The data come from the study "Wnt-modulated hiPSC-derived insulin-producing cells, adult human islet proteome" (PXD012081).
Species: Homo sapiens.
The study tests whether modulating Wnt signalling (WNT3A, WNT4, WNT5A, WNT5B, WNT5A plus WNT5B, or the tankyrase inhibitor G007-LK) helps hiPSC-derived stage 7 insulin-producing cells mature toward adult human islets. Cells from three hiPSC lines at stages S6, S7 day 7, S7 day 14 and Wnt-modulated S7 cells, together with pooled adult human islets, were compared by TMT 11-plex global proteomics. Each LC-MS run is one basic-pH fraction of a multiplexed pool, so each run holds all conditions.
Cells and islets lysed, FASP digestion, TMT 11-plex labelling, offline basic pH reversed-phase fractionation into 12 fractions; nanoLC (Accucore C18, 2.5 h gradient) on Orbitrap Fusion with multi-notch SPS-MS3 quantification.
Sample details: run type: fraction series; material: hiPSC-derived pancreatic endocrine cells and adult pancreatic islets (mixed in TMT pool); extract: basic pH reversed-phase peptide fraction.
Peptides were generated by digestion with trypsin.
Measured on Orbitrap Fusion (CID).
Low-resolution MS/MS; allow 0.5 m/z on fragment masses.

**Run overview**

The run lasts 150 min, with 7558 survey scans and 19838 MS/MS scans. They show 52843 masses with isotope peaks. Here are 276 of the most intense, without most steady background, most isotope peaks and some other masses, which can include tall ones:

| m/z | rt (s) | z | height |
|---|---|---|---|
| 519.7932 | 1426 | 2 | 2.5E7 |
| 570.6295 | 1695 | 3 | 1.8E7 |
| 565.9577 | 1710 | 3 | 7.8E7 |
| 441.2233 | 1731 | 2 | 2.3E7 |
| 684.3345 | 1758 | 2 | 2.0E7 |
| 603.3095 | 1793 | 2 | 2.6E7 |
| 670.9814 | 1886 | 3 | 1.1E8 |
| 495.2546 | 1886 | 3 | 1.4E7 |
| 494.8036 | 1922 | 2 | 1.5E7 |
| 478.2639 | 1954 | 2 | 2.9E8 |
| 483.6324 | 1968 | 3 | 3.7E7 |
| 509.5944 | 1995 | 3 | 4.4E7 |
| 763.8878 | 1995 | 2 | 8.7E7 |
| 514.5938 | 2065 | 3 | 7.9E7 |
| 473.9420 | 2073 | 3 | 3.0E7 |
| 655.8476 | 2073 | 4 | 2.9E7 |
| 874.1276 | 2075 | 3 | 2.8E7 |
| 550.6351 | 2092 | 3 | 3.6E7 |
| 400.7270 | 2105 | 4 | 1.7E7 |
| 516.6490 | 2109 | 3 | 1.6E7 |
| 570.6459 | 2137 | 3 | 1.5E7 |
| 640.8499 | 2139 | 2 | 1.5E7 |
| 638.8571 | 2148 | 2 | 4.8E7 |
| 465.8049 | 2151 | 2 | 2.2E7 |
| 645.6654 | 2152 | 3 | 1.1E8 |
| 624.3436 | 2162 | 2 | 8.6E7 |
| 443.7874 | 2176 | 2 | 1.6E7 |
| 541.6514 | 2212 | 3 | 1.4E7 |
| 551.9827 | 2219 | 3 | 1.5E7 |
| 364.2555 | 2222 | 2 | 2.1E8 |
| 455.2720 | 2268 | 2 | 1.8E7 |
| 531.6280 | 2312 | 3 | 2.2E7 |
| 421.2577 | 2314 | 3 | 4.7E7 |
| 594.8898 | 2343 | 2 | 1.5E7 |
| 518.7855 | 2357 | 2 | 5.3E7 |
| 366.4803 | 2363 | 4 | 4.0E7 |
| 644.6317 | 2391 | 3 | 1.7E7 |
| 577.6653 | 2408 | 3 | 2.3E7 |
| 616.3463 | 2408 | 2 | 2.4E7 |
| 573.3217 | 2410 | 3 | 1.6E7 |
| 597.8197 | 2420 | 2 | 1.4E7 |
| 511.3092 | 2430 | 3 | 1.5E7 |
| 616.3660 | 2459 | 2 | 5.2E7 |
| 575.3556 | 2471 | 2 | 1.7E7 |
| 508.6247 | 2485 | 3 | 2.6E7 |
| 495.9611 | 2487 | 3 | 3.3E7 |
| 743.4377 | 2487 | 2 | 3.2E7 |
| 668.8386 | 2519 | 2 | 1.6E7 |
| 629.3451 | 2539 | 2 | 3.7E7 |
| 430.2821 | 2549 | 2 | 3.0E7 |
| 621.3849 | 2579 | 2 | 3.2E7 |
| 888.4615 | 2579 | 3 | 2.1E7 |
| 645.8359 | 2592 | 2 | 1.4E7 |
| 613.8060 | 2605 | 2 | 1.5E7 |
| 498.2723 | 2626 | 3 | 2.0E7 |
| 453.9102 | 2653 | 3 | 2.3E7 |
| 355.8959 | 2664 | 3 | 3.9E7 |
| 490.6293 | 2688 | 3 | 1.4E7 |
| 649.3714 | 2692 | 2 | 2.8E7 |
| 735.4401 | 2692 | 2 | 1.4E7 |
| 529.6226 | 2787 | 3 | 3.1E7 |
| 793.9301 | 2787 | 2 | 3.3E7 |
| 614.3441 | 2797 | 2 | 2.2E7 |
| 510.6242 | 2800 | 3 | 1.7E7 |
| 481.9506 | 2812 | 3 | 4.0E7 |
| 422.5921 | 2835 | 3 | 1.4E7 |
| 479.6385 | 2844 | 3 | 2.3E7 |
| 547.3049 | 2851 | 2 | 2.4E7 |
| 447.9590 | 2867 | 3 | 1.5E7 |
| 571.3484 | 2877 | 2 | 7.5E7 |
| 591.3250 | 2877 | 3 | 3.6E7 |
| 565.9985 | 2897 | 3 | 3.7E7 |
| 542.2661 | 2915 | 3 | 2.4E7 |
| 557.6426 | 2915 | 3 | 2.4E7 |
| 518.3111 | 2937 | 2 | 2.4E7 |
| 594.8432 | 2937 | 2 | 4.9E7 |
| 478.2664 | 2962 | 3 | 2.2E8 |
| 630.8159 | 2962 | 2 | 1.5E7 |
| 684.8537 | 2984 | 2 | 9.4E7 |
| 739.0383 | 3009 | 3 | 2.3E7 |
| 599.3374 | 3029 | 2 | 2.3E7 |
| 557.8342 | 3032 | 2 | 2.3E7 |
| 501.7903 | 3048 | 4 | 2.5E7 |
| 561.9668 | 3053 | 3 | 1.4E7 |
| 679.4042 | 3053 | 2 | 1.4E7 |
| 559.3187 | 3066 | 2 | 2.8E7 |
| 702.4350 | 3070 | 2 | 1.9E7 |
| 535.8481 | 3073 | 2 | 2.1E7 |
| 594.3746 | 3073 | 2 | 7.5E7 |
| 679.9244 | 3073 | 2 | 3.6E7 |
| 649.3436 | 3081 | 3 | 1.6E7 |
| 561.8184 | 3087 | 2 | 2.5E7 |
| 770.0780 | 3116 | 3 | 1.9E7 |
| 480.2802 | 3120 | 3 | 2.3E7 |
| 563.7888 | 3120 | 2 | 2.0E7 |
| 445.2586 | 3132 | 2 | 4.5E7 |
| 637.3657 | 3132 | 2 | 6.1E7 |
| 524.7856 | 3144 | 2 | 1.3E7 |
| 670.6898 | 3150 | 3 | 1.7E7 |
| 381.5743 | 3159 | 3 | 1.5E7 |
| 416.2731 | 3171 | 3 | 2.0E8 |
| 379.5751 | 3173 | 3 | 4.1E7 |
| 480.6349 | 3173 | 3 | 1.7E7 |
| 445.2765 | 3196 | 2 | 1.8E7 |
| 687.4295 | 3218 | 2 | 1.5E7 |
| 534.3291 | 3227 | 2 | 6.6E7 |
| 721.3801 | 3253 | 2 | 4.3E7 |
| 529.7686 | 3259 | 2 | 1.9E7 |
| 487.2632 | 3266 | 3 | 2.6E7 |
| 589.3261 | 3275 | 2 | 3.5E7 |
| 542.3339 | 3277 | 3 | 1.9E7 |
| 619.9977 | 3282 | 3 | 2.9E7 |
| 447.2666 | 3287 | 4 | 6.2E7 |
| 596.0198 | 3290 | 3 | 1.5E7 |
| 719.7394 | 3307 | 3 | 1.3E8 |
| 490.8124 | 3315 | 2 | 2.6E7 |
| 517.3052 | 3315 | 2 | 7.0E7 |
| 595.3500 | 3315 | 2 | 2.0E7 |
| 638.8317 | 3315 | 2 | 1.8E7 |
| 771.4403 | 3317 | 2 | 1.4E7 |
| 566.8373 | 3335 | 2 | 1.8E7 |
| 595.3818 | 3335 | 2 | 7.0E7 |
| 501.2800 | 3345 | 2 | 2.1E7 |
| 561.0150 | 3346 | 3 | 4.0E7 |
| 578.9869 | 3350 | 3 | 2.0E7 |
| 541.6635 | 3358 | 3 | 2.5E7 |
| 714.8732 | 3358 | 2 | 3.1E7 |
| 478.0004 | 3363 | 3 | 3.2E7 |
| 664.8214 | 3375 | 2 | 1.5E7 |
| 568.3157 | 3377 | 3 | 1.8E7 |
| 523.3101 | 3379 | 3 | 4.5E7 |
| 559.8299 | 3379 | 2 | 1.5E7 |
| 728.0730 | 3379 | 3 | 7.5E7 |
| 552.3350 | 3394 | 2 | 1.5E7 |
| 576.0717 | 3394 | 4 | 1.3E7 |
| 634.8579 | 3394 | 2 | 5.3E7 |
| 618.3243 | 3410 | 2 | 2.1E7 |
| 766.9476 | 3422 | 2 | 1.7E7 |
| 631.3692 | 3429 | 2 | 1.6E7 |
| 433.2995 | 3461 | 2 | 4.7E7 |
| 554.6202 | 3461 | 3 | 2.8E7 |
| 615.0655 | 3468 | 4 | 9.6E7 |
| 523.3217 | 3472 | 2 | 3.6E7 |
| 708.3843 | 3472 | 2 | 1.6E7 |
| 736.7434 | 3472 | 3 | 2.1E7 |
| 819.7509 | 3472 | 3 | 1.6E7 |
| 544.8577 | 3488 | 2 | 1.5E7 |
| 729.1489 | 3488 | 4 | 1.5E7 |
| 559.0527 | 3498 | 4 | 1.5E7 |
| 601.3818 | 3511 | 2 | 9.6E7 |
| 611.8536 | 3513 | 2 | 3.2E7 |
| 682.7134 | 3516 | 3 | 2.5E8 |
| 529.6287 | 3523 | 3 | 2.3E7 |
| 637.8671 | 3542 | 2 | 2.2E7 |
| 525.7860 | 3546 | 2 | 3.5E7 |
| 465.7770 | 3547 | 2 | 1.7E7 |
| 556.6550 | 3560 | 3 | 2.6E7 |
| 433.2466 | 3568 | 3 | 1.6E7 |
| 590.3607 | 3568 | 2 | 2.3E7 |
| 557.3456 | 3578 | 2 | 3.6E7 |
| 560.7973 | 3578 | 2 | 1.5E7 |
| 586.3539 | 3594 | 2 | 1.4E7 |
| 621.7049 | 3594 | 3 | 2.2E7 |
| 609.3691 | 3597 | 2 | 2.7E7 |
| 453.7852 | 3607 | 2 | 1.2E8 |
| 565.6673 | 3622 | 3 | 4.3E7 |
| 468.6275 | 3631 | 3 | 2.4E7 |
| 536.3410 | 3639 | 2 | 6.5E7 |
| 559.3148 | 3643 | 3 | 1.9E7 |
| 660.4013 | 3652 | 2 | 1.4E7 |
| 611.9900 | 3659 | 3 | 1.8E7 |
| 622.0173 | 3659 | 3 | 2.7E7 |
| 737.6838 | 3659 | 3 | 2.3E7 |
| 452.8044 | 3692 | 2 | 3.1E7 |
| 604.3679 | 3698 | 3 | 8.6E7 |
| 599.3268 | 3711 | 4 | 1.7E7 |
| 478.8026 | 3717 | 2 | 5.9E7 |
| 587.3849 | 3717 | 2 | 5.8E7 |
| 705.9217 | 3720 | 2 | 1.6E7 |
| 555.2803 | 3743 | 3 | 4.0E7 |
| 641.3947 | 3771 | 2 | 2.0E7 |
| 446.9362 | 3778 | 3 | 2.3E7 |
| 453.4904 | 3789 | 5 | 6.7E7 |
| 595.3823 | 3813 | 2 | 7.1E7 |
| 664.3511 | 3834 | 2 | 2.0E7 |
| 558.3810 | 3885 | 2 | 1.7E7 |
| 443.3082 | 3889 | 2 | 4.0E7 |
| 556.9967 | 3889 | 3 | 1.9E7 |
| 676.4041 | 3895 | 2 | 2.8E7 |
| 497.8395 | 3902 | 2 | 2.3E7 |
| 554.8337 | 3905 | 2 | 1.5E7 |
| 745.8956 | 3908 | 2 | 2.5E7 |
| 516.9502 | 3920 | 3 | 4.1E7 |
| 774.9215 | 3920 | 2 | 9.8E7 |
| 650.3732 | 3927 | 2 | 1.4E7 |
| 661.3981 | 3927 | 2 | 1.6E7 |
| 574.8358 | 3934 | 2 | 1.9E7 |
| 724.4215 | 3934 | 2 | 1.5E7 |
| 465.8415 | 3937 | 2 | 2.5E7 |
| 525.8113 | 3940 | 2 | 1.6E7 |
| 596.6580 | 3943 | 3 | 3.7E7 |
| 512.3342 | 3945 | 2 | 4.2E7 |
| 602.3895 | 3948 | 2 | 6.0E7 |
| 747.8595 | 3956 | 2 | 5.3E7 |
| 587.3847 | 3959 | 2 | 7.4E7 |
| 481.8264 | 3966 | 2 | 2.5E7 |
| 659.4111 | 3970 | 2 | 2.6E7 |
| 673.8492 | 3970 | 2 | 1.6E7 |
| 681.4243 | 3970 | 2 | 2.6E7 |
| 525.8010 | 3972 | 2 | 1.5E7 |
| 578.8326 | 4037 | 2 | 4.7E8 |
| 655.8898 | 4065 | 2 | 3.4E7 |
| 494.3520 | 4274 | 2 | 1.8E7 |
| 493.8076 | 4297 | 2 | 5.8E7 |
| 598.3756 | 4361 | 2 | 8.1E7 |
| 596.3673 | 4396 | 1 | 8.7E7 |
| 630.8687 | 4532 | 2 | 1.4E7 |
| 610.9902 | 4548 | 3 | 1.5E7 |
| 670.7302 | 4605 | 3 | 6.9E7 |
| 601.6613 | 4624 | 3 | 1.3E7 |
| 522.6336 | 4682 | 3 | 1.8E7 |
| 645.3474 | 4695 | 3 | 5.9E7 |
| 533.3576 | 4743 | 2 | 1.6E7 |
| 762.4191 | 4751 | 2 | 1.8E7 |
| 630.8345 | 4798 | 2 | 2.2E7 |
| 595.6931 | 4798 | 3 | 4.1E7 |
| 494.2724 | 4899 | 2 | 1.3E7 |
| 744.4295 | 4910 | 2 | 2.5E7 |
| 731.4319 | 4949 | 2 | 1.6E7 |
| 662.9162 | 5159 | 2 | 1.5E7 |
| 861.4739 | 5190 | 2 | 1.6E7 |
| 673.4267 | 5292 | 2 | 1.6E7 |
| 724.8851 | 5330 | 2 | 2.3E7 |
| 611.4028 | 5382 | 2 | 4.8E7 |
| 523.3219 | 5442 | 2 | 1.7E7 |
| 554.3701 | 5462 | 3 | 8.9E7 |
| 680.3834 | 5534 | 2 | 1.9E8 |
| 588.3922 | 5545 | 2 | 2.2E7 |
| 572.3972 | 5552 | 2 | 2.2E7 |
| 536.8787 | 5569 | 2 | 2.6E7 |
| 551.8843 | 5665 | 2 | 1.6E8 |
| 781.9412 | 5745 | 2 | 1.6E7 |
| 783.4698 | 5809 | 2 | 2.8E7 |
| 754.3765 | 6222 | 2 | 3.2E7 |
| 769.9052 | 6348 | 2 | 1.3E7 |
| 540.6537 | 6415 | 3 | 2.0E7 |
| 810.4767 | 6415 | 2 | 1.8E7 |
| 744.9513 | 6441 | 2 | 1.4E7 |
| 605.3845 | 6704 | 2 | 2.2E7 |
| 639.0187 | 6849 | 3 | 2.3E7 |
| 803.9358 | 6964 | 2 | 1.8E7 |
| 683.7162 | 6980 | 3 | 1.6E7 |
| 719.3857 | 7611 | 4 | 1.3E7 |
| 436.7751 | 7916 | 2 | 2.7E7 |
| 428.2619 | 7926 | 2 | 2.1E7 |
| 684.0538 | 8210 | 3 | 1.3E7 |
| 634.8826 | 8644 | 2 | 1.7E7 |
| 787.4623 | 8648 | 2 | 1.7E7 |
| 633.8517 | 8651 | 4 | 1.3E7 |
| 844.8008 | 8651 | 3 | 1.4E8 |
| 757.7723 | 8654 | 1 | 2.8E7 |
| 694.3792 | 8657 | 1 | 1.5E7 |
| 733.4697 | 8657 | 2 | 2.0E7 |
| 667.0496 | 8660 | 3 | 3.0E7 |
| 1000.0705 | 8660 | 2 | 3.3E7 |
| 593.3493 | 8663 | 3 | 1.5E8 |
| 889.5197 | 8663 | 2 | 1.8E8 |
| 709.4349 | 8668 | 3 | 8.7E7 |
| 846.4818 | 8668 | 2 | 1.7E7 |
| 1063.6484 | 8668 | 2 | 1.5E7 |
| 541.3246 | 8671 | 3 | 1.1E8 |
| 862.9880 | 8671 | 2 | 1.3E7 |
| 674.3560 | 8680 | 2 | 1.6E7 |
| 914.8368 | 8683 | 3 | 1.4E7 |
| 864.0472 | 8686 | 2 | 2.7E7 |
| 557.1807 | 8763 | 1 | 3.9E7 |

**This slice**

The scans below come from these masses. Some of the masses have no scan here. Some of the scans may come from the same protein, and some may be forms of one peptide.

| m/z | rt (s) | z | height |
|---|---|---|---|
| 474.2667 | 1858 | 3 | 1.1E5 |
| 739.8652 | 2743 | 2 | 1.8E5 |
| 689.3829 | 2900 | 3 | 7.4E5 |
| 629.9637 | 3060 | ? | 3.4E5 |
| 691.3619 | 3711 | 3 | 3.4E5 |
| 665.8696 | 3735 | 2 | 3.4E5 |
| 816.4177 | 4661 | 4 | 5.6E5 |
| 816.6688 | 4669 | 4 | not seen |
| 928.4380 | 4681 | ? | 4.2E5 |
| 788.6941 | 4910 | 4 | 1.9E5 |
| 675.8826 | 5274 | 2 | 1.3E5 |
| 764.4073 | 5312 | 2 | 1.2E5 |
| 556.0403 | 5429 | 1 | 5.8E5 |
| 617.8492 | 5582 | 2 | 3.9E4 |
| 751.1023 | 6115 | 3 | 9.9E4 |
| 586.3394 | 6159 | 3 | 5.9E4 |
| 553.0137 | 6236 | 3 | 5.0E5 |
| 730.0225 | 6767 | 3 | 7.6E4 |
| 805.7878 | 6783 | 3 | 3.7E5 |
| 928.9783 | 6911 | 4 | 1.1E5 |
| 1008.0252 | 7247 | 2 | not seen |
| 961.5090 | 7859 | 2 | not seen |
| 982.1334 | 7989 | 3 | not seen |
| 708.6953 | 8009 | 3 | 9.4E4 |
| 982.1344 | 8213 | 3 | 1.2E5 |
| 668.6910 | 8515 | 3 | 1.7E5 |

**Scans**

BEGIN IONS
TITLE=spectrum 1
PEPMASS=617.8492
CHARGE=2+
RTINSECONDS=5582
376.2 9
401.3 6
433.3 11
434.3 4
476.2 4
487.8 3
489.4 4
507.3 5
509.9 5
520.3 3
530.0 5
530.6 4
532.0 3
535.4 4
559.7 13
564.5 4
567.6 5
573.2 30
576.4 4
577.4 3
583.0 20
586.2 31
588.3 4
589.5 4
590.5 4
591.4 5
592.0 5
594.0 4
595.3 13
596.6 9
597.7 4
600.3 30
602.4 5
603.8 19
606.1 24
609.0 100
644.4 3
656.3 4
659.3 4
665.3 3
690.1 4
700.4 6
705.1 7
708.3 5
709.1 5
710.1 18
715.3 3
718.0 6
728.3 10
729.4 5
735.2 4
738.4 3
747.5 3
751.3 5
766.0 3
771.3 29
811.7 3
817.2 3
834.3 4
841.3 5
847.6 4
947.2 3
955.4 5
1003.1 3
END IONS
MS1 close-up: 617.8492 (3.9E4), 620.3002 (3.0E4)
Best match: no reliable match

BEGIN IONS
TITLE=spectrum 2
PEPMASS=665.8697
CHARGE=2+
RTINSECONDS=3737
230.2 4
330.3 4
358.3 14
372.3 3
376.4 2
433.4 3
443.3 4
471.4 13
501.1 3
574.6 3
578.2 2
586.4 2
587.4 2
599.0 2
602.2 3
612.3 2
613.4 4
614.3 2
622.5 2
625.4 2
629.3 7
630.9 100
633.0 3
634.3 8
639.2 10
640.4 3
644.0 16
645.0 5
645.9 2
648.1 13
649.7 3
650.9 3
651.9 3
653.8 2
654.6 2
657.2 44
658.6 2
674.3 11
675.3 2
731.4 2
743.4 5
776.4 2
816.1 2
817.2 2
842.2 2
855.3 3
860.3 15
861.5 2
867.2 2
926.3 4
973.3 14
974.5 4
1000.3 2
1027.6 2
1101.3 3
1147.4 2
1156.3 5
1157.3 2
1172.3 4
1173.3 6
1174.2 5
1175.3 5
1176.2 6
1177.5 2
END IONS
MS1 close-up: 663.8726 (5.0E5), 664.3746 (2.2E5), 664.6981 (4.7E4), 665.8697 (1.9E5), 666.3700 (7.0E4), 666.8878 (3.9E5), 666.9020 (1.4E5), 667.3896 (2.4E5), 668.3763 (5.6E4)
Best match: (tmt)-QLWPTATER (prob. 0.99)
Ion assignments: 358.3 [b1] | 471.4 [b2] | 629.3 [a3] | 639.2 [b3-H2O] | 674.3 [y6] | 675.3 [y6 isotope] | 842.2 [y7-H2O] | 855.3 [b5] | 860.3 [y7] | 926.3 [b6] | 973.3 [y8] | 974.5 [y8 isotope] | 1027.6 [b7]

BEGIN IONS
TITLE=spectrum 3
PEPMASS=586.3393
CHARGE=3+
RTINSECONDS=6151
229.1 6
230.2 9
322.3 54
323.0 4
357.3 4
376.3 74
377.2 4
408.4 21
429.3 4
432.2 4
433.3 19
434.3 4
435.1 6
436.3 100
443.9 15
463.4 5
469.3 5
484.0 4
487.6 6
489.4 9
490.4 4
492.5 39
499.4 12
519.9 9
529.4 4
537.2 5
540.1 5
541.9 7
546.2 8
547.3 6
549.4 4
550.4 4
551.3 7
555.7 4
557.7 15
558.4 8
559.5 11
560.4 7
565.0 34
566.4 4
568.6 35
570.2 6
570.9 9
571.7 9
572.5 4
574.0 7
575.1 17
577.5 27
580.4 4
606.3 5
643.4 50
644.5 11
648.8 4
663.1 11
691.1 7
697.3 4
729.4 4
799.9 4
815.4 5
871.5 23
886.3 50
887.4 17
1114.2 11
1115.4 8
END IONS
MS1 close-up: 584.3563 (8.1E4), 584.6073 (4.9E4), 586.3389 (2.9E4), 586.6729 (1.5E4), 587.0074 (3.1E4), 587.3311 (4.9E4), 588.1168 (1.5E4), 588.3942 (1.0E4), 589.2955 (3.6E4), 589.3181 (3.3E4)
Best match: (tmt)-IATENGAPMPLGK(tmt) (prob. 0.99)
Ion assignments: 322.3 [y4++] | 376.3 [y1] | 377.2 [y1 isotope] | 408.4 [b6++] | 433.3 [y2] | 434.3 [y2 isotope] | 436.3 [y6++] | 443.9 [b7++] | 492.5 [b8++] | 546.2 [y3] | 557.7 [b9++ or y9++] | 606.3 [b10++] | 643.4 [y4] | 663.1 [b11++] | 815.4 [b6] | 871.5 [y6] | 886.3 [b7] | 887.4 [b7 isotope]

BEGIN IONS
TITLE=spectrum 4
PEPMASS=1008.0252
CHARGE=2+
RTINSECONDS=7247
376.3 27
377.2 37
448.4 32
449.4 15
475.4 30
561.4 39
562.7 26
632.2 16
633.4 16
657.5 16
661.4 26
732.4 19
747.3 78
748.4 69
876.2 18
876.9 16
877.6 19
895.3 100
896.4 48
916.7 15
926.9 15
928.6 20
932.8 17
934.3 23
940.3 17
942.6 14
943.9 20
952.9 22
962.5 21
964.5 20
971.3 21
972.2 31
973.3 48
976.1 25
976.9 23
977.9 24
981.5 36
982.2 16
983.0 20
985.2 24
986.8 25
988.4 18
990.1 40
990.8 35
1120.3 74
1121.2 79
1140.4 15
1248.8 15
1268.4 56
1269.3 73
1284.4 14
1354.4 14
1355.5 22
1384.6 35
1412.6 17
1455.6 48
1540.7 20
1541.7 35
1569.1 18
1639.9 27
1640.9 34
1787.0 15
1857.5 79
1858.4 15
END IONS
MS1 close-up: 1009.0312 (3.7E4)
Best match: (tmt)-FAIADEEDYAGEVK(tmt) (prob. 0.99)
Ion assignments: 376.3 [y1] | 377.2 [b1] | 448.4 [b2] | 475.4 [y2] | 561.4 [b3] | 632.2 [b4] | 661.4 [y4] | 732.4 [y5] | 747.3 [b5] | 876.2 [b6] | 895.3 [y6] | 896.4 [y6 isotope] | 1120.3 [b8] | 1268.4 [y9] | 1354.4 [b10] | 1540.7 [b12] | 1639.9 [b13] | 1640.9 [b13 isotope]

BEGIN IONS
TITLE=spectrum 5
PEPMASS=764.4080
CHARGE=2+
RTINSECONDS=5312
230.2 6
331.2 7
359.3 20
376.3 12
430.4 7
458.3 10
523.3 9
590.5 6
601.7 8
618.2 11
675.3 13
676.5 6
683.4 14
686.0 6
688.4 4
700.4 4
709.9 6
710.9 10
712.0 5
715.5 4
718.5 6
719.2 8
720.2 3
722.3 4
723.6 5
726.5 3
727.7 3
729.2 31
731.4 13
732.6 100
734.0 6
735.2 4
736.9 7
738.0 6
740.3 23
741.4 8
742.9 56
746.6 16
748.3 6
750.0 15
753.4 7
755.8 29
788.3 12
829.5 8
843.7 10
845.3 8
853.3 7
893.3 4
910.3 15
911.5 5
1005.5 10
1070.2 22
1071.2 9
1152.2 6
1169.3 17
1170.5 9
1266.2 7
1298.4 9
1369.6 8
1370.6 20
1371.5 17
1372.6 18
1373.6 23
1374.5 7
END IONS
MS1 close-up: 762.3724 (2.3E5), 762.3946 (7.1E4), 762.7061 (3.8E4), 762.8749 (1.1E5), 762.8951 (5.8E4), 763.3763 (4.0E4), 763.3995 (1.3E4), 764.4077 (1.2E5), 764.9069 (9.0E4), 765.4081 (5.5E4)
Best match: (tmt)-EVC(cam)GLGC(cam)FK(tmt) (prob. 0.99)
Ion assignments: 331.2 [a1] | 359.3 [b1 or y1-NH3] | 376.3 [y1] | 430.4 [a2] | 458.3 [b2] | 523.3 [y2] | 618.2 [b3] | 675.3 [b4] | 683.4 [y3] | 722.3 [y4-H2O] | 740.3 [y4] | 741.4 [y4 isotope] | 788.3 [b5] | 845.3 [b6] | 853.3 [y5] | 893.3 [y6-NH3] | 910.3 [y6] | 1005.5 [b7] | 1169.3 [y8] | 1170.5 [y8 isotope]

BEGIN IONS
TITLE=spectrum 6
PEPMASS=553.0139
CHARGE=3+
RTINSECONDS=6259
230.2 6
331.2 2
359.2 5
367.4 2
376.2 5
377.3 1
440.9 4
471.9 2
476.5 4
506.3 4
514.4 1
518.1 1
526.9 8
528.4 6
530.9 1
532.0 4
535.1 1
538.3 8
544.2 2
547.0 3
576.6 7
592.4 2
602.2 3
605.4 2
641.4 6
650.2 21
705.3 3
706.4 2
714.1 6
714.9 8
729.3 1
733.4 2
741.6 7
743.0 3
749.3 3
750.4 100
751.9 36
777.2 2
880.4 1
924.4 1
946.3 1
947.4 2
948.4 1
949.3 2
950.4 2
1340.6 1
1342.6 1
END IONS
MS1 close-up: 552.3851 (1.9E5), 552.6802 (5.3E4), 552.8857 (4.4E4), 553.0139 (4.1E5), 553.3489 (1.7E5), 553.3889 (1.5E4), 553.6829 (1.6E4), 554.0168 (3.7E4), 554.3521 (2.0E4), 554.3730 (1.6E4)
Best match: (tmt)-EFVTAFK(tmt)K(tmt) (prob. 0.99)
Ion assignments: 376.2 [y1] | 377.3 [y1 isotope] | 440.9 [y3++] | 476.5 [y4++] | 506.3 [b2] | 526.9 [y5++] | 547.0 [prec-H2O+++] | 576.6 [y6++] | 605.4 [b3] | 650.2 [y7++]

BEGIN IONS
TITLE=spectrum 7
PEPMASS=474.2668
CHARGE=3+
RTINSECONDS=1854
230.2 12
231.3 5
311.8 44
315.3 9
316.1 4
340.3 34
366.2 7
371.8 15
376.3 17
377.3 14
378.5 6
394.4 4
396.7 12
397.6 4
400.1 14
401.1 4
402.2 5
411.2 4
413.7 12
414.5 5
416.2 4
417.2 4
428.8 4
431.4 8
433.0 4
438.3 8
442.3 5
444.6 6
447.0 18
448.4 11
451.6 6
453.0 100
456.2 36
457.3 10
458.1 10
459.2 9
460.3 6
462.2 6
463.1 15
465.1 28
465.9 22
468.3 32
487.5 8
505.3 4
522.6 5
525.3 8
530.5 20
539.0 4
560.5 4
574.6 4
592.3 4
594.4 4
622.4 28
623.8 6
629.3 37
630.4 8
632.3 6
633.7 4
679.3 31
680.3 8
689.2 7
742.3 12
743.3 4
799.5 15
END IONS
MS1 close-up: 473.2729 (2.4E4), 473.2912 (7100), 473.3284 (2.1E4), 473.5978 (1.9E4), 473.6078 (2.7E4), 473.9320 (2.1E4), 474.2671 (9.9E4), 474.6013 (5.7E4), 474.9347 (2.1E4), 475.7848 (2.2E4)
Best match: (tmt)-N(deam)GQVLGPGGHVR (prob. 0.95)
Ion assignments: 311.8 [y6++] | 340.3 [y7++] | 396.7 [y8++] | 400.1 [b6++] | 402.2 [b2] | 411.2 [y3] | 468.3 [y4] | 525.3 [y5] | 539.0 [y11++] | 622.4 [y6] | 623.8 [b11++] | 629.3 [b4] | 630.4 [b4 isotope] | 679.3 [y7] | 680.3 [y7 isotope] | 742.3 [b5] | 743.3 [b5 isotope] | 799.5 [b6]

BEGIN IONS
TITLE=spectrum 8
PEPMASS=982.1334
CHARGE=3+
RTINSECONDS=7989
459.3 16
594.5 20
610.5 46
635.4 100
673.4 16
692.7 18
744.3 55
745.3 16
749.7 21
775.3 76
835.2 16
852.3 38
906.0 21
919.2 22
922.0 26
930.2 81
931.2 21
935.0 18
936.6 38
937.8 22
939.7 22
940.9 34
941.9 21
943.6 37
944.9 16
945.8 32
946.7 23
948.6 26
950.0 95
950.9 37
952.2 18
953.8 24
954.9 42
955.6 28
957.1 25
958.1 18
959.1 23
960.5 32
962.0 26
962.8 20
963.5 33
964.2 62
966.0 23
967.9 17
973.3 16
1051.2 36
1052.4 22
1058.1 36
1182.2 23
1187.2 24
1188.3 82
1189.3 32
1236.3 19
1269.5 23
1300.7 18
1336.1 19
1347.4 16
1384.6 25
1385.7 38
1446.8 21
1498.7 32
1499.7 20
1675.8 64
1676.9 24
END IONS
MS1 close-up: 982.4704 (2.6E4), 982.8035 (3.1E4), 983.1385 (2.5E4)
Best match: (tmt)-NDITAWQEC(cam)VNN(deam)SMAQLEHQAVR (prob. 0.90)
Ion assignments: 459.3 [b2] | 610.5 [y5] | 635.4 [y11++] | 673.4 [b4] | 692.7 [y12++] | 744.3 [b5] | 745.3 [b5 isotope] | 749.7 [y13++] | 835.2 [y7-NH3] | 852.3 [y7] | 930.2 [b6] | 931.2 [b6 isotope] | 935.0 [y16-H2O++] | 943.6 [y16++] | 1051.2 [y9] | 1187.2 [y20++] | 1236.3 [b19++] | 1269.5 [y11] | 1300.7 [b20++] | 1336.1 [b21++] | 1347.4 [b9] | 1384.6 [y12] | 1385.7 [b22++] | 1498.7 [y13] | 1499.7 [y13 isotope] | 1675.8 [b12] | 1676.9 [b12 isotope]

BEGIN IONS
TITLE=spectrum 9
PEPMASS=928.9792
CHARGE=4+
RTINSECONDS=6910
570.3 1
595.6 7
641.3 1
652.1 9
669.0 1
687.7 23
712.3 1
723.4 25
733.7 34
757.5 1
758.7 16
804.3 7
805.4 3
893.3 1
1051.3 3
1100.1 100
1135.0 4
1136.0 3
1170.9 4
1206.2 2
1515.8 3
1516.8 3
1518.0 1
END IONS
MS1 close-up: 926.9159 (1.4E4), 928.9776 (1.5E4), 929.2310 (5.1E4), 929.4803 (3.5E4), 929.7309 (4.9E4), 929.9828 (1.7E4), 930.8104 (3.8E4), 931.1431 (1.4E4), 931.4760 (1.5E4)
Best match: (tmt)-TTEATAPC(cam)AGLAAAPPPPDGGPGLLSEGQASRPAAAR (prob. 0.90)
Ion assignments: 595.6 [b10++] | 641.3 [y6] | 652.1 [b11++] | 687.7 [b12++] | 723.4 [b13++] | 733.7 [y23+++] | 758.7 [b14++] | 804.3 [b6] | 805.4 [b6 isotope] | 1051.3 [y22++] | 1100.1 [y23++] | 1170.9 [y25++] | 1515.8 [b14]

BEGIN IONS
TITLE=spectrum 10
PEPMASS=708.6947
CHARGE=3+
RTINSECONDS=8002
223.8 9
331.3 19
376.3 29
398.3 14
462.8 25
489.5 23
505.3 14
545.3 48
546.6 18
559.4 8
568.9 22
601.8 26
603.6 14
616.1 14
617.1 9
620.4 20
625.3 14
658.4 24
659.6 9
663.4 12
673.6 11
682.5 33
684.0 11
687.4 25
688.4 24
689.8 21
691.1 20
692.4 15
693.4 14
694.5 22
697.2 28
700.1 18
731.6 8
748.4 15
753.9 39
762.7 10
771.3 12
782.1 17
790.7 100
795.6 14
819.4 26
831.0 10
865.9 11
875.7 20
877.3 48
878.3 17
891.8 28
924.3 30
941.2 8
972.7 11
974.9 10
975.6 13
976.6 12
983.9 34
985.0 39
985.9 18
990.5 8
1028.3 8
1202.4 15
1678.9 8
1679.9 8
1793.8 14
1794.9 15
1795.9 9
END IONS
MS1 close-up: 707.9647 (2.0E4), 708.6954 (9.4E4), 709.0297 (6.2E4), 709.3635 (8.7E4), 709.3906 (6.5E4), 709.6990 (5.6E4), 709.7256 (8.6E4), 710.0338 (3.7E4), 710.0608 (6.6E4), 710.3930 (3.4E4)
Best match: (tmt)-ISDFGQMASGLNIDDRR (prob. 0.99)
Ion assignments: 223.8 [y3++] | 331.3 [y2] | 545.3 [b3] | 692.4 [b4] | 731.6 [b5-H2O] | 790.7 [y14++] | 831.0 [b14-H2O++] | 877.3 [b6] | 878.3 [b6 isotope] | 891.8 [y16++] | 941.2 [y8-NH3] | 975.6 [b16++] | 990.5 [b7-H2O] | 1028.3 [y9-NH3] | 1678.9 [b14] | 1679.9 [b14 isotope] | 1793.8 [b15] | 1794.9 [b15 isotope]

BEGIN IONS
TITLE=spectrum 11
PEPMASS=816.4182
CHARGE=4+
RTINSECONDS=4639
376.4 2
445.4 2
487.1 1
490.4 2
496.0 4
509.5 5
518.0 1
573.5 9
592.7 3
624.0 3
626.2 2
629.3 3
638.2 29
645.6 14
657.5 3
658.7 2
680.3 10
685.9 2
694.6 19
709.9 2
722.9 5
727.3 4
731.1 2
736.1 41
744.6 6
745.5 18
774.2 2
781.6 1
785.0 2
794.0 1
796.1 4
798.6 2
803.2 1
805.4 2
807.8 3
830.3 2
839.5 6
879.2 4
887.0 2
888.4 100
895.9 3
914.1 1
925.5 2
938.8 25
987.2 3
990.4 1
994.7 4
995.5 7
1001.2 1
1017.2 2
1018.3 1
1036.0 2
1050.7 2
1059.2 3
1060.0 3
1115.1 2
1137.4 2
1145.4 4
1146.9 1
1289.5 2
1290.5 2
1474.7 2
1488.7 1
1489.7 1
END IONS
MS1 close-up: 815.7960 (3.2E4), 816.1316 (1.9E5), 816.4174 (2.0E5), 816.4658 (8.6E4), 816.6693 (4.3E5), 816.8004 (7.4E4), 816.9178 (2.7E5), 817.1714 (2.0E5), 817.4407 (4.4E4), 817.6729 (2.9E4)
Best match: (tmt)-MEFHDQQELTPSTAEPSDQK(tmt)EK(tmt) (prob. 0.99)
Ion assignments: 490.4 [b2] | 496.0 [y4++] | 573.5 [b7++] | 638.2 [b8++] | 645.6 [y7++] | 694.6 [b9++] | 709.9 [y8++] | 736.1 [b10-H2O++] | 774.2 [b4] | 796.1 [y10++] | 839.5 [y11++] | 888.4 [y12++] | 938.8 [y13++] | 1145.4 [b7]

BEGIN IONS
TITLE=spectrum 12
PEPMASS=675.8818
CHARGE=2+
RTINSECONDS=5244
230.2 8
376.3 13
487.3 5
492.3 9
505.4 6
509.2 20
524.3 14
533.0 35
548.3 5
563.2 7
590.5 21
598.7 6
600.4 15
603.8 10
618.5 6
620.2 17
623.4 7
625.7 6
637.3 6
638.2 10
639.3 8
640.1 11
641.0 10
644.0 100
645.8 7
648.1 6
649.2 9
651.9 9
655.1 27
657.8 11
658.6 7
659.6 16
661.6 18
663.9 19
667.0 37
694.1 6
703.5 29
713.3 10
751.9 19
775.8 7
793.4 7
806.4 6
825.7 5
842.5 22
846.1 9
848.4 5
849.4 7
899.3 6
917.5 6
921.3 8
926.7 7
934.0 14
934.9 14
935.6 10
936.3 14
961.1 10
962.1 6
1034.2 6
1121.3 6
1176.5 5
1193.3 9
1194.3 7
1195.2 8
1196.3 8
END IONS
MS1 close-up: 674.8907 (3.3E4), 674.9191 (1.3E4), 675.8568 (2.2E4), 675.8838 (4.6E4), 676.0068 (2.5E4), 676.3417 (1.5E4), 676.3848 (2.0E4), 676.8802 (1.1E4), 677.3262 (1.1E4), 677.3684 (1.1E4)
Best match: (tmt)-SLGLIEGYGGR (prob. 0.99)
Ion assignments: 376.3 [y7++] | 487.3 [b3] | 509.2 [y5] | 600.4 [b4] | 620.2 [y6-H2O] | 638.2 [y6] | 667.0 [prec-H2O++] | 713.3 [b5] | 842.5 [b6] | 899.3 [b7] | 921.3 [y9] | 1176.5 [b10]

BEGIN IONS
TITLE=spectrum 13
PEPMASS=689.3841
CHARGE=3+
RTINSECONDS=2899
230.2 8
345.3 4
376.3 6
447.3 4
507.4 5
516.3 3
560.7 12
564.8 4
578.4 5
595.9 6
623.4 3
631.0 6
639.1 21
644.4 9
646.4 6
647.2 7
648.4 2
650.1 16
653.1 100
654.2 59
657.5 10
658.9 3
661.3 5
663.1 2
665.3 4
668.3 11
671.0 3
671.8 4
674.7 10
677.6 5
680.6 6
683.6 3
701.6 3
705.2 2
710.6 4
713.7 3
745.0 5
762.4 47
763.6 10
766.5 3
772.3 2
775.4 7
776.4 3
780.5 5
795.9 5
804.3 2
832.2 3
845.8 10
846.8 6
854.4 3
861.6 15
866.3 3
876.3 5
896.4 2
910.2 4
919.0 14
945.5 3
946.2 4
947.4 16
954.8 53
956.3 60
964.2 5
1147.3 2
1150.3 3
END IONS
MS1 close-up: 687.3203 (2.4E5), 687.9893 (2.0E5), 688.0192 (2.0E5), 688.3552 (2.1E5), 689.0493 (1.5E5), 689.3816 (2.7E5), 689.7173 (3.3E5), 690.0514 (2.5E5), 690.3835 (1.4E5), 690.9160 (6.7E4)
Best match: (tmt)-DGNMQTAK(tmt)PSAMK(tmt) (prob. 0.99)
Ion assignments: 345.3 [b1] | 376.3 [y1] | 507.4 [y2] | 516.3 [b3] | 560.7 [y6++] | 578.4 [y3] | 595.9 [y7++] | 646.4 [y8++] | 647.2 [b4] | 653.1 [b8++] | 665.3 [y4] | 710.6 [y9++] | 745.0 [b10++] | 762.4 [y5] | 763.6 [y5 isotope] | 775.4 [b5] | 776.4 [b5 isotope] | 780.5 [b11++] | 845.8 [b12++] | 861.6 [y12++] | 947.4 [b7]

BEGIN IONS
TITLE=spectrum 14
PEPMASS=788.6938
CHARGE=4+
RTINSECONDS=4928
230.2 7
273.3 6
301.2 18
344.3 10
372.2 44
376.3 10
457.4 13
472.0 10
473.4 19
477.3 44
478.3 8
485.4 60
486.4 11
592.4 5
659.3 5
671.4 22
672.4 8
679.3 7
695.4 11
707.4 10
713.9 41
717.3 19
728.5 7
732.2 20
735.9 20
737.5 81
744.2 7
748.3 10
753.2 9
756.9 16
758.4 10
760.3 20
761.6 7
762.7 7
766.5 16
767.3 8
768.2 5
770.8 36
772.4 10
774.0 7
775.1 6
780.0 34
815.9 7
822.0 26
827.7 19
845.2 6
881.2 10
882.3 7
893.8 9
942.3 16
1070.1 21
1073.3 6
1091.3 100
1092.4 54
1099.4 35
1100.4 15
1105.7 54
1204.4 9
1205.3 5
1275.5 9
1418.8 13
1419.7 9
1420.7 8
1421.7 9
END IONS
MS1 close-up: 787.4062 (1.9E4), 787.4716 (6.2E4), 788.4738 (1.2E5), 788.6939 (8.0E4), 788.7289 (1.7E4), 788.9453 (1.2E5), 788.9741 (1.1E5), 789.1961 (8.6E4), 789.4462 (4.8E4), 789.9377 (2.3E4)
Best match: (tmt)-K(tmt)FSGFSAK(tmt)PNNSGEAPSSPTPK(tmt) (prob. 0.90)
Ion assignments: 376.3 [y1] | 472.0 [y7++] | 473.4 [y2] | 592.4 [b7++] | 671.4 [y4] | 672.4 [y4 isotope] | 713.9 [b14+++] | 717.3 [b2-NH3] | 737.5 [b15+++] | 758.4 [y5] | 770.8 [b8++] | 942.3 [y7] | 1070.1 [b14++] | 1105.7 [b15++]

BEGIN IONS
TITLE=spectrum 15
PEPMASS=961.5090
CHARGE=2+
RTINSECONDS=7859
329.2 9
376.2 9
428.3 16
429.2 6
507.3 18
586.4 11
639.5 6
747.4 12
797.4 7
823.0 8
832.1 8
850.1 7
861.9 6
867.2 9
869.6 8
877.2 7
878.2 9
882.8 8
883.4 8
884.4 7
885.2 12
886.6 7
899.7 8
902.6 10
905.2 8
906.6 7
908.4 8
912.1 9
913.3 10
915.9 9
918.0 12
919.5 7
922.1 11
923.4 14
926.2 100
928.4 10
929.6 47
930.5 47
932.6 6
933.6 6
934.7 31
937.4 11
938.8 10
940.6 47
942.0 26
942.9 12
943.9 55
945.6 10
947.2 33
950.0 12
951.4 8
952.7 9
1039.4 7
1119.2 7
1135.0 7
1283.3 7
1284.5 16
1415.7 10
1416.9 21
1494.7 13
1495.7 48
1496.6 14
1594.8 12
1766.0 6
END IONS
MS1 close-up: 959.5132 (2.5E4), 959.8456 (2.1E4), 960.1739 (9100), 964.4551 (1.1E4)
Best match: (tmt)-VVPNPFSESGGDMK(tmt) (prob. 0.90)
Ion assignments: 329.2 [b1] | 376.2 [y1] | 428.3 [b2] | 429.2 [b2 isotope] | 507.3 [y2 or b3-H2O] | 639.5 [b4] | 797.4 [y13++] | 883.4 [b6] | 1039.4 [y8] | 1415.7 [b12] | 1494.7 [y12]

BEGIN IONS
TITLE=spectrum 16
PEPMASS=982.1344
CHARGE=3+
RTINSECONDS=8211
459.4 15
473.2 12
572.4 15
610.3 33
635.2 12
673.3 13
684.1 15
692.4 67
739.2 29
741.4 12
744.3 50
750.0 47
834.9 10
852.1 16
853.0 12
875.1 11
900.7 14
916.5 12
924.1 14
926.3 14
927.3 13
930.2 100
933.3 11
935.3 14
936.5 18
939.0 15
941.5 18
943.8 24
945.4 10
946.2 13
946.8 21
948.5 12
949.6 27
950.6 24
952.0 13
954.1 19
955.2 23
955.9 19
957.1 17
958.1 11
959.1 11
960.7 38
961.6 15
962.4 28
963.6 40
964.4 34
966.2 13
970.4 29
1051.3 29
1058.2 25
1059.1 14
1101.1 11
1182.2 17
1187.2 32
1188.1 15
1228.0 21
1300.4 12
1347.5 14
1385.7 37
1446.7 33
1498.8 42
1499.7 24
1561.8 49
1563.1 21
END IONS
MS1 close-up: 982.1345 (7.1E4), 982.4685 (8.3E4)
Same precursor as scan 8, but 4 min later. A modification may sit on another residue here, which would move the fragments between the two sites. Recurring here: that scan's y7, y9, y11++, y12++, y13, y13++, y16++ and y20++.
Best match: (tmt)-NDITAWQEC(cam)VN(deam)NSMAQLEHQAVR (prob. 0.90); (tmt)-NDITAWQEC(cam)VNN(deam)SMAQLEHQAVR (prob. 0.05)
Ion assignments (top candidate): 473.2 [y4] | 572.4 [b3] | 610.3 [y5] | 635.2 [y11++] | 673.3 [b4] | 692.4 [y12++] | 739.2 [y6] | 744.3 [b5] | 750.0 [y13++] | 852.1 [y7] | 930.2 [b6] | 943.8 [y16++] | 962.4 [y8-H2O] | 1051.3 [y9] | 1101.1 [y18++] | 1182.2 [y10] | 1187.2 [y20++] | 1300.4 [b20++] | 1347.5 [b9] | 1385.7 [b22++] | 1446.7 [b10] | 1498.8 [y13] | 1499.7 [y13 isotope]

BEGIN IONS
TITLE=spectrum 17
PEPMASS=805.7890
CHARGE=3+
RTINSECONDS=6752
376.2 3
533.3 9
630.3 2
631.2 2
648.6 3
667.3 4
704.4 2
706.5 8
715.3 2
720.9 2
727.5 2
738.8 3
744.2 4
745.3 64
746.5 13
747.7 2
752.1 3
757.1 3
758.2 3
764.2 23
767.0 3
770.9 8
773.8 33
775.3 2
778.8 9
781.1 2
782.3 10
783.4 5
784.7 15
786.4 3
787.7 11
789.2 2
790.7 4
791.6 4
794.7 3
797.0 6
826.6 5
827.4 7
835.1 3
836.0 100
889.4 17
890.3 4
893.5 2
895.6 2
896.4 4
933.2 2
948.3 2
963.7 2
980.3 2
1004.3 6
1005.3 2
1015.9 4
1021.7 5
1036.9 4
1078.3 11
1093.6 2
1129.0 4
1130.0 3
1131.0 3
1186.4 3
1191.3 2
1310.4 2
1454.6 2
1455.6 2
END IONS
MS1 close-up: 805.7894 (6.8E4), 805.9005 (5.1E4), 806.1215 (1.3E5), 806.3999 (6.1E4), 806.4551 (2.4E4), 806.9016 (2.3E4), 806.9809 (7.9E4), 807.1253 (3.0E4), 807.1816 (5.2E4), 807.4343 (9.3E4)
Best match: (tmt)-ITWDPPK(tmt)DN(deam)GGATINK(tmt) (prob. 0.98)
Ion assignments: 376.2 [y1] | 630.3 [b3] | 704.4 [y4] | 706.5 [b8++] | 738.8 [y10++] | 745.3 [b4] | 746.5 [b4 isotope] | 764.2 [b9++] | 778.8 [y11-NH3++ or y11-H2O++] | 787.7 [y11++] | 836.0 [y12++] | 889.4 [y7] | 890.3 [y7 isotope] | 893.5 [y13++] | 1036.9 [y15++]

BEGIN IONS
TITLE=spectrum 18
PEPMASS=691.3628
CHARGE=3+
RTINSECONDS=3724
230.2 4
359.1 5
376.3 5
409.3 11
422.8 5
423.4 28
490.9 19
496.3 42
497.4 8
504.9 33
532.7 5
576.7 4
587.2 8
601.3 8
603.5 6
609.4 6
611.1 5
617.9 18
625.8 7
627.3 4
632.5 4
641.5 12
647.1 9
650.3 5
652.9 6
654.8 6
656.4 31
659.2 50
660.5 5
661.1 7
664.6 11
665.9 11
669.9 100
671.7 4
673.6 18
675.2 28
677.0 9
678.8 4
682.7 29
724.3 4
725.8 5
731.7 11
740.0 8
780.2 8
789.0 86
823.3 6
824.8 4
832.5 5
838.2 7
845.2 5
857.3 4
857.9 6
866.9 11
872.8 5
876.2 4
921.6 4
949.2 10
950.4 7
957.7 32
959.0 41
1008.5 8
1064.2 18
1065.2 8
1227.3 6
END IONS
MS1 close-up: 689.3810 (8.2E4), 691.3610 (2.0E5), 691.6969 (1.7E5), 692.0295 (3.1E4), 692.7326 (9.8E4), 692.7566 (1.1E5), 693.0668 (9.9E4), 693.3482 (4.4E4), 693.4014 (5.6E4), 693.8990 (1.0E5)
Best match: (tmt)-EK(tmt)EYPENLDSSFR (prob. 0.99)
Ion assignments: 409.3 [y3] | 423.4 [b3++] | 496.3 [y4] | 497.4 [y4 isotope] | 504.9 [b4++] | 532.7 [y9++] | 617.9 [b6++] | 665.9 [b7-H2O++] | 669.9 [y11-H2O++] | 675.2 [b7++] | 678.8 [y11++] | 724.3 [y6] | 731.7 [b8++] | 780.2 [b9-H2O++] | 789.0 [b9++] | 832.5 [b10++] | 866.9 [b11-H2O++] | 876.2 [b11++] | 1008.5 [b4]

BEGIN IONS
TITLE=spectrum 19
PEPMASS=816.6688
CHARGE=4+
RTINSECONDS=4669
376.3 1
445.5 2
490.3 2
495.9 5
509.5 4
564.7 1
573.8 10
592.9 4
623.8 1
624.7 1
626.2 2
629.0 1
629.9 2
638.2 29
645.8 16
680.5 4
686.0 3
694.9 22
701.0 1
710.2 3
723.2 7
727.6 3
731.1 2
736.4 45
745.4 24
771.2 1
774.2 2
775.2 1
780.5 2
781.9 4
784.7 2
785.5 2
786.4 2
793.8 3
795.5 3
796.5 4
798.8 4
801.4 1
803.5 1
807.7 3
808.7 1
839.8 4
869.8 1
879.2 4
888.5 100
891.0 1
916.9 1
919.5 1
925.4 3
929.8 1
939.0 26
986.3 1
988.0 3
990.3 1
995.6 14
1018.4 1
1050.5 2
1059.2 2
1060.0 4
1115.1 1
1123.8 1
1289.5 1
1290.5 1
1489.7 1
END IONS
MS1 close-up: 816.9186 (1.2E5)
Relative to scan 11, the neutral mass is about 1.00 Da heavier. Recurring here: that scan's b7++, b8++, b9++, y4++, y7++, y8++, y11++ and y13++.
Best match: (tmt)-MEFHDQ(deam)QELTPSTAEPSDQK(tmt)EK(tmt) (prob. 0.65); (tmt)-MEFHDQQ(deam)ELTPSTAEPSDQK(tmt)EK(tmt) (prob. 0.15)
Ion assignments (top candidate): 495.9 [y4++] | 573.8 [b7++] | 638.2 [b8++] | 645.8 [y7++] | 694.9 [b9++] | 710.2 [y8++] | 736.4 [b10-H2O++] | 745.4 [b10++ or y9++] | 774.2 [b4] | 775.2 [b4 isotope] | 793.8 [b11++] | 839.8 [y11++] | 939.0 [y13++] | 988.0 [b15++] | 1060.0 [y15++]

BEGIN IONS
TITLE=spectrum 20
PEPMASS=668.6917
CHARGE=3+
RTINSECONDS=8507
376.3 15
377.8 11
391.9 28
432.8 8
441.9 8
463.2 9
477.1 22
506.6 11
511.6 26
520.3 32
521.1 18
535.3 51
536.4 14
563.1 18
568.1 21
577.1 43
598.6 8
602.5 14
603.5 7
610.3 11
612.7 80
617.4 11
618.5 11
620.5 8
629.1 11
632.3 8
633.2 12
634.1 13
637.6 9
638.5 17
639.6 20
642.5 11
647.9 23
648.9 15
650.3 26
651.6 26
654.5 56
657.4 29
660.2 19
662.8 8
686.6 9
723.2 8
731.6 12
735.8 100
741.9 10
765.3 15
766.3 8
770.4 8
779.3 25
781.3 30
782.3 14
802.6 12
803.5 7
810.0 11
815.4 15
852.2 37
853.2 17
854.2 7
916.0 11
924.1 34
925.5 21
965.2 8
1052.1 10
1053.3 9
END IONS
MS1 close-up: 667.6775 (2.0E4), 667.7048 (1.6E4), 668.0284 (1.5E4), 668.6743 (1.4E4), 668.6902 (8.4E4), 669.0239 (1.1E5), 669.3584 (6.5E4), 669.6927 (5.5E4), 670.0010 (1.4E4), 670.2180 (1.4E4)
Best match: (tmt)-RLGPEVASLAMDSLC(cam)R (prob. 0.99)
Ion assignments: 391.9 [b5++] | 520.3 [b8++] | 535.3 [y4] | 536.4 [y4 isotope] | 577.1 [b9++] | 612.7 [b10++] | 633.2 [y5-NH3] | 650.3 [y5] | 662.8 [prec-H2O+++] | 735.8 [b12++] | 781.3 [y6] | 810.0 [y15++] | 852.2 [y7] | 853.2 [y7 isotope] | 965.2 [y8]

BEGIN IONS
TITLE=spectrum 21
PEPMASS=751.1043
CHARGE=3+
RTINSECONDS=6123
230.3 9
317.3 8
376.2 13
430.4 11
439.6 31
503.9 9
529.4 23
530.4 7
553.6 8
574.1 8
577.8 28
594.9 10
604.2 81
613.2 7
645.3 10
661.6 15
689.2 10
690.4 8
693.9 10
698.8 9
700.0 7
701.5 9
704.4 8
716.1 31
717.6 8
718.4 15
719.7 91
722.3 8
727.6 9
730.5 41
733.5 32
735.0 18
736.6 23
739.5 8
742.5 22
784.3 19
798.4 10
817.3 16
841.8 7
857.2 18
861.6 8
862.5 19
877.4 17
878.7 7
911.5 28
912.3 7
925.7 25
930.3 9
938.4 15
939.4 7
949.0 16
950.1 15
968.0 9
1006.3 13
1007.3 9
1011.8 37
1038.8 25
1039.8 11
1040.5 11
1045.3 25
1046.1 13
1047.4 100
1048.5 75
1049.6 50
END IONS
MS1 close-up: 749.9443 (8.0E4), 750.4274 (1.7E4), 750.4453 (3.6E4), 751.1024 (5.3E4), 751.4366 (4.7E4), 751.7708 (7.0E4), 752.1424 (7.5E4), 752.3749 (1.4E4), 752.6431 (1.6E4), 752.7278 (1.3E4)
Best match: (tmt)-SIVC(cam)QIDTVEGSK(tmt)K(tmt) (prob. 0.99)
Ion assignments: 317.3 [b1] | 376.2 [y1] | 503.9 [y5++] | 529.4 [b3] | 530.4 [b3 isotope] | 604.2 [y7++] | 661.6 [y8++] | 689.2 [b4] | 716.1 [b11++] | 733.5 [y2] | 817.3 [b5] | 877.4 [y4] | 911.5 [y12++] | 930.3 [b6] | 938.4 [b13++] | 968.0 [y13++] | 1006.3 [y5] | 1007.3 [y5 isotope] | 1045.3 [b7] | 1046.1 [b7 isotope]

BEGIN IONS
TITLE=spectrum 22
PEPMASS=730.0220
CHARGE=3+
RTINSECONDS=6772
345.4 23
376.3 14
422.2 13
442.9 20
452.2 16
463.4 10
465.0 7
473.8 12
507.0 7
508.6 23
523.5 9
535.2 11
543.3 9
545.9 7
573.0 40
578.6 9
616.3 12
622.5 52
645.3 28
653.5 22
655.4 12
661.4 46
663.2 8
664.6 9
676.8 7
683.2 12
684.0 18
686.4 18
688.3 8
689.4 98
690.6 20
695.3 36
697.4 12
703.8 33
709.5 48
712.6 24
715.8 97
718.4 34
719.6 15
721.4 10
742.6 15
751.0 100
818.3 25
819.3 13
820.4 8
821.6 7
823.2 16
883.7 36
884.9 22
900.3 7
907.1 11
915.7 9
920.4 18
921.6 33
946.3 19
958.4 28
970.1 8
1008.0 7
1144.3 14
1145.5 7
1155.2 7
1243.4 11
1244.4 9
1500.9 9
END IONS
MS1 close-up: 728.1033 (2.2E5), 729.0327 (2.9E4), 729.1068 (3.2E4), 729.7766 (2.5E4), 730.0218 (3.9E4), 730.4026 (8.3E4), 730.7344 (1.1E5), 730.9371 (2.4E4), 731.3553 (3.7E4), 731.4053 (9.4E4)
Best match: (tmt)-C(cam)TAGVTTLGQFC(cam)QLC(cam)SR (prob. 0.90)
Ion assignments: 422.2 [y3] | 463.4 [a2] | 508.6 [b8-H2O++] | 535.2 [y4] | 545.9 [b9++] | 578.6 [y9++] | 645.3 [y5-H2O] | 663.2 [y5] | 683.2 [b11++] | 718.4 [b5] | 719.6 [b5 isotope] | 823.2 [y6] | 883.7 [b14++] | 900.3 [y16++] | 920.4 [b7]

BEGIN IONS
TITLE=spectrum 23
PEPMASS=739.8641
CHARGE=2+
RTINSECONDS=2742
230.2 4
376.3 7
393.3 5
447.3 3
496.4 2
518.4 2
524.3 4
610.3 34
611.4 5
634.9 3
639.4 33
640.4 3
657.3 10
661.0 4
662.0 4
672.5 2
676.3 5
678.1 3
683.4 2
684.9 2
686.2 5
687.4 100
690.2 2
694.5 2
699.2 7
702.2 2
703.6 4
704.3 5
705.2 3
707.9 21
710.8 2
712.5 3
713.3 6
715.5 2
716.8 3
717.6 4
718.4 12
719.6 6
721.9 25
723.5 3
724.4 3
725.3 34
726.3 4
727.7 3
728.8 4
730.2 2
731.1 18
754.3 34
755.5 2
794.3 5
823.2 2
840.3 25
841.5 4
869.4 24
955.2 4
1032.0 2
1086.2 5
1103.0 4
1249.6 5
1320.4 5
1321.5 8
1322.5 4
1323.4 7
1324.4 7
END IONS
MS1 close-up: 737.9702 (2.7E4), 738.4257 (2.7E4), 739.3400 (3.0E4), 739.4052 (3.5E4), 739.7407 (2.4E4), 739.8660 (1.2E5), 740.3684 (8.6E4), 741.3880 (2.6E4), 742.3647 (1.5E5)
Best match: (tmt)-YMDN(deam)DYAK(tmt) (prob. 0.99)
Ion assignments: 376.3 [y1] | 393.3 [b1] | 447.3 [y2] | 524.3 [b2] | 610.3 [y3] | 639.4 [b3] | 640.4 [b3 isotope] | 725.3 [y4] | 731.1 [prec-H2O++] | 754.3 [b4] | 755.5 [b4 isotope] | 840.3 [y5] | 869.4 [b5]

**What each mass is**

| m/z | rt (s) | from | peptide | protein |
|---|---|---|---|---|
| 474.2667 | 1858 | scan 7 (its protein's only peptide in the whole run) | (tmt)-N(deam)GQVLGPGGHVR | IGDCC3 (rests on one peptide) |
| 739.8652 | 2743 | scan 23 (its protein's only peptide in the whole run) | (tmt)-YMDN(deam)DYAK(tmt) | NAPG (rests on one peptide) |
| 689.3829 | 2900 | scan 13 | (tmt)-DGNMQTAK(tmt)PSAMK(tmt) | LIG3 |
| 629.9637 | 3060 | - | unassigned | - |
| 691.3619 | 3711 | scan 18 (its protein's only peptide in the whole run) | (tmt)-EK(tmt)EYPENLDSSFR | CNTNAP5 (rests on one peptide) |
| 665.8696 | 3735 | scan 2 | (tmt)-QLWPTATER | ATP11A |
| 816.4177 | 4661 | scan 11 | (tmt)-MEFHDQQELTPSTAEPSDQK(tmt)EK(tmt) | MAP2 |
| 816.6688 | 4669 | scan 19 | (tmt)-MEFHDQ(deam)QELTPSTAEPSDQK(tmt)EK(tmt) (uncertain) | MAP2, if the peptide is right |
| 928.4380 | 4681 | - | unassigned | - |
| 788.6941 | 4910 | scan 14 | (tmt)-K(tmt)FSGFSAK(tmt)PNNSGEAPSSPTPK(tmt) | LIG3 |
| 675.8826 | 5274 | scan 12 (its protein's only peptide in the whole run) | (tmt)-SLGLIEGYGGR | GALNT17 (rests on one peptide) |
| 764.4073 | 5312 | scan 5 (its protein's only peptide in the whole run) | (tmt)-EVC(cam)GLGC(cam)FK(tmt) | KIAA0930 (rests on one peptide) |
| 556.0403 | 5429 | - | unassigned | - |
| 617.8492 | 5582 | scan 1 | unassigned | - |
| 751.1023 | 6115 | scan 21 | (tmt)-SIVC(cam)QIDTVEGSK(tmt)K(tmt) | VPS13A |
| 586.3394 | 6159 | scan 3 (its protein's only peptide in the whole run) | (tmt)-IATENGAPMPLGK(tmt) | SVOP (rests on one peptide) |
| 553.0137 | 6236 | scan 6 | (tmt)-EFVTAFK(tmt)K(tmt) | PDIA4 |
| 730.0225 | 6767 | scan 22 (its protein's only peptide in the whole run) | (tmt)-C(cam)TAGVTTLGQFC(cam)QLC(cam)SR | IGHMBP2 (rests on one peptide) |
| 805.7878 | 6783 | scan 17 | (tmt)-ITWDPPK(tmt)DN(deam)GGATINK(tmt) | FNDC3A |
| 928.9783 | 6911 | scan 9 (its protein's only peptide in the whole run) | (tmt)-TTEATAPC(cam)AGLAAAPPPPDGGPGLLSEGQASRPAAAR | IGDCC3 (rests on one peptide) |
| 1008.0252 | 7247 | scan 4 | (tmt)-FAIADEEDYAGEVK(tmt) | PDIA4 |
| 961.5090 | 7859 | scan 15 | (tmt)-VVPNPFSESGGDMK(tmt) | LIG3 |
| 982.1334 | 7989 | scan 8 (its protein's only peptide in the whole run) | (tmt)-NDITAWQEC(cam)VNN(deam)SMAQLEHQAVR | BCAS2 (rests on one peptide) |
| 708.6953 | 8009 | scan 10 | (tmt)-ISDFGQMASGLNIDDRR | MAP2 |
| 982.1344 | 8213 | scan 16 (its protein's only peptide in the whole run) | (tmt)-NDITAWQEC(cam)VN(deam)NSMAQLEHQAVR (site uncertain) | BCAS2 (rests on one peptide) |
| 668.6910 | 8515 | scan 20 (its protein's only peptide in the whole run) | (tmt)-RLGPEVASLAMDSLC(cam)R | PPOX (rests on one peptide) |

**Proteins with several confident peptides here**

- Scans 4 and 6: 2 peptides of Protein disulfide-isomerase A4 (PDIA4, P13667). These scans cover residues 450-463 and 500-507 of its 645 residues.
- Scans 7 and 9: 2 peptides of Immunoglobulin superfamily DCC subclass member 3 (IGDCC3, Q8IVU1). These scans cover residues 366-377 and 769-805 of its 814 residues.
- Scans 10 and 11: 2 peptides of Microtubule-associated protein 2 (MAP2, P11137). These scans cover residues 159-180 and 1050-1066 of its 1827 residues. Scan 19 may belong here too.
- Scans 13, 14 and 15: 3 peptides of DNA ligase 3 (LIG3, P49916). These scans cover residues 122-135, 225-246 and 891-903 of its 1009 residues.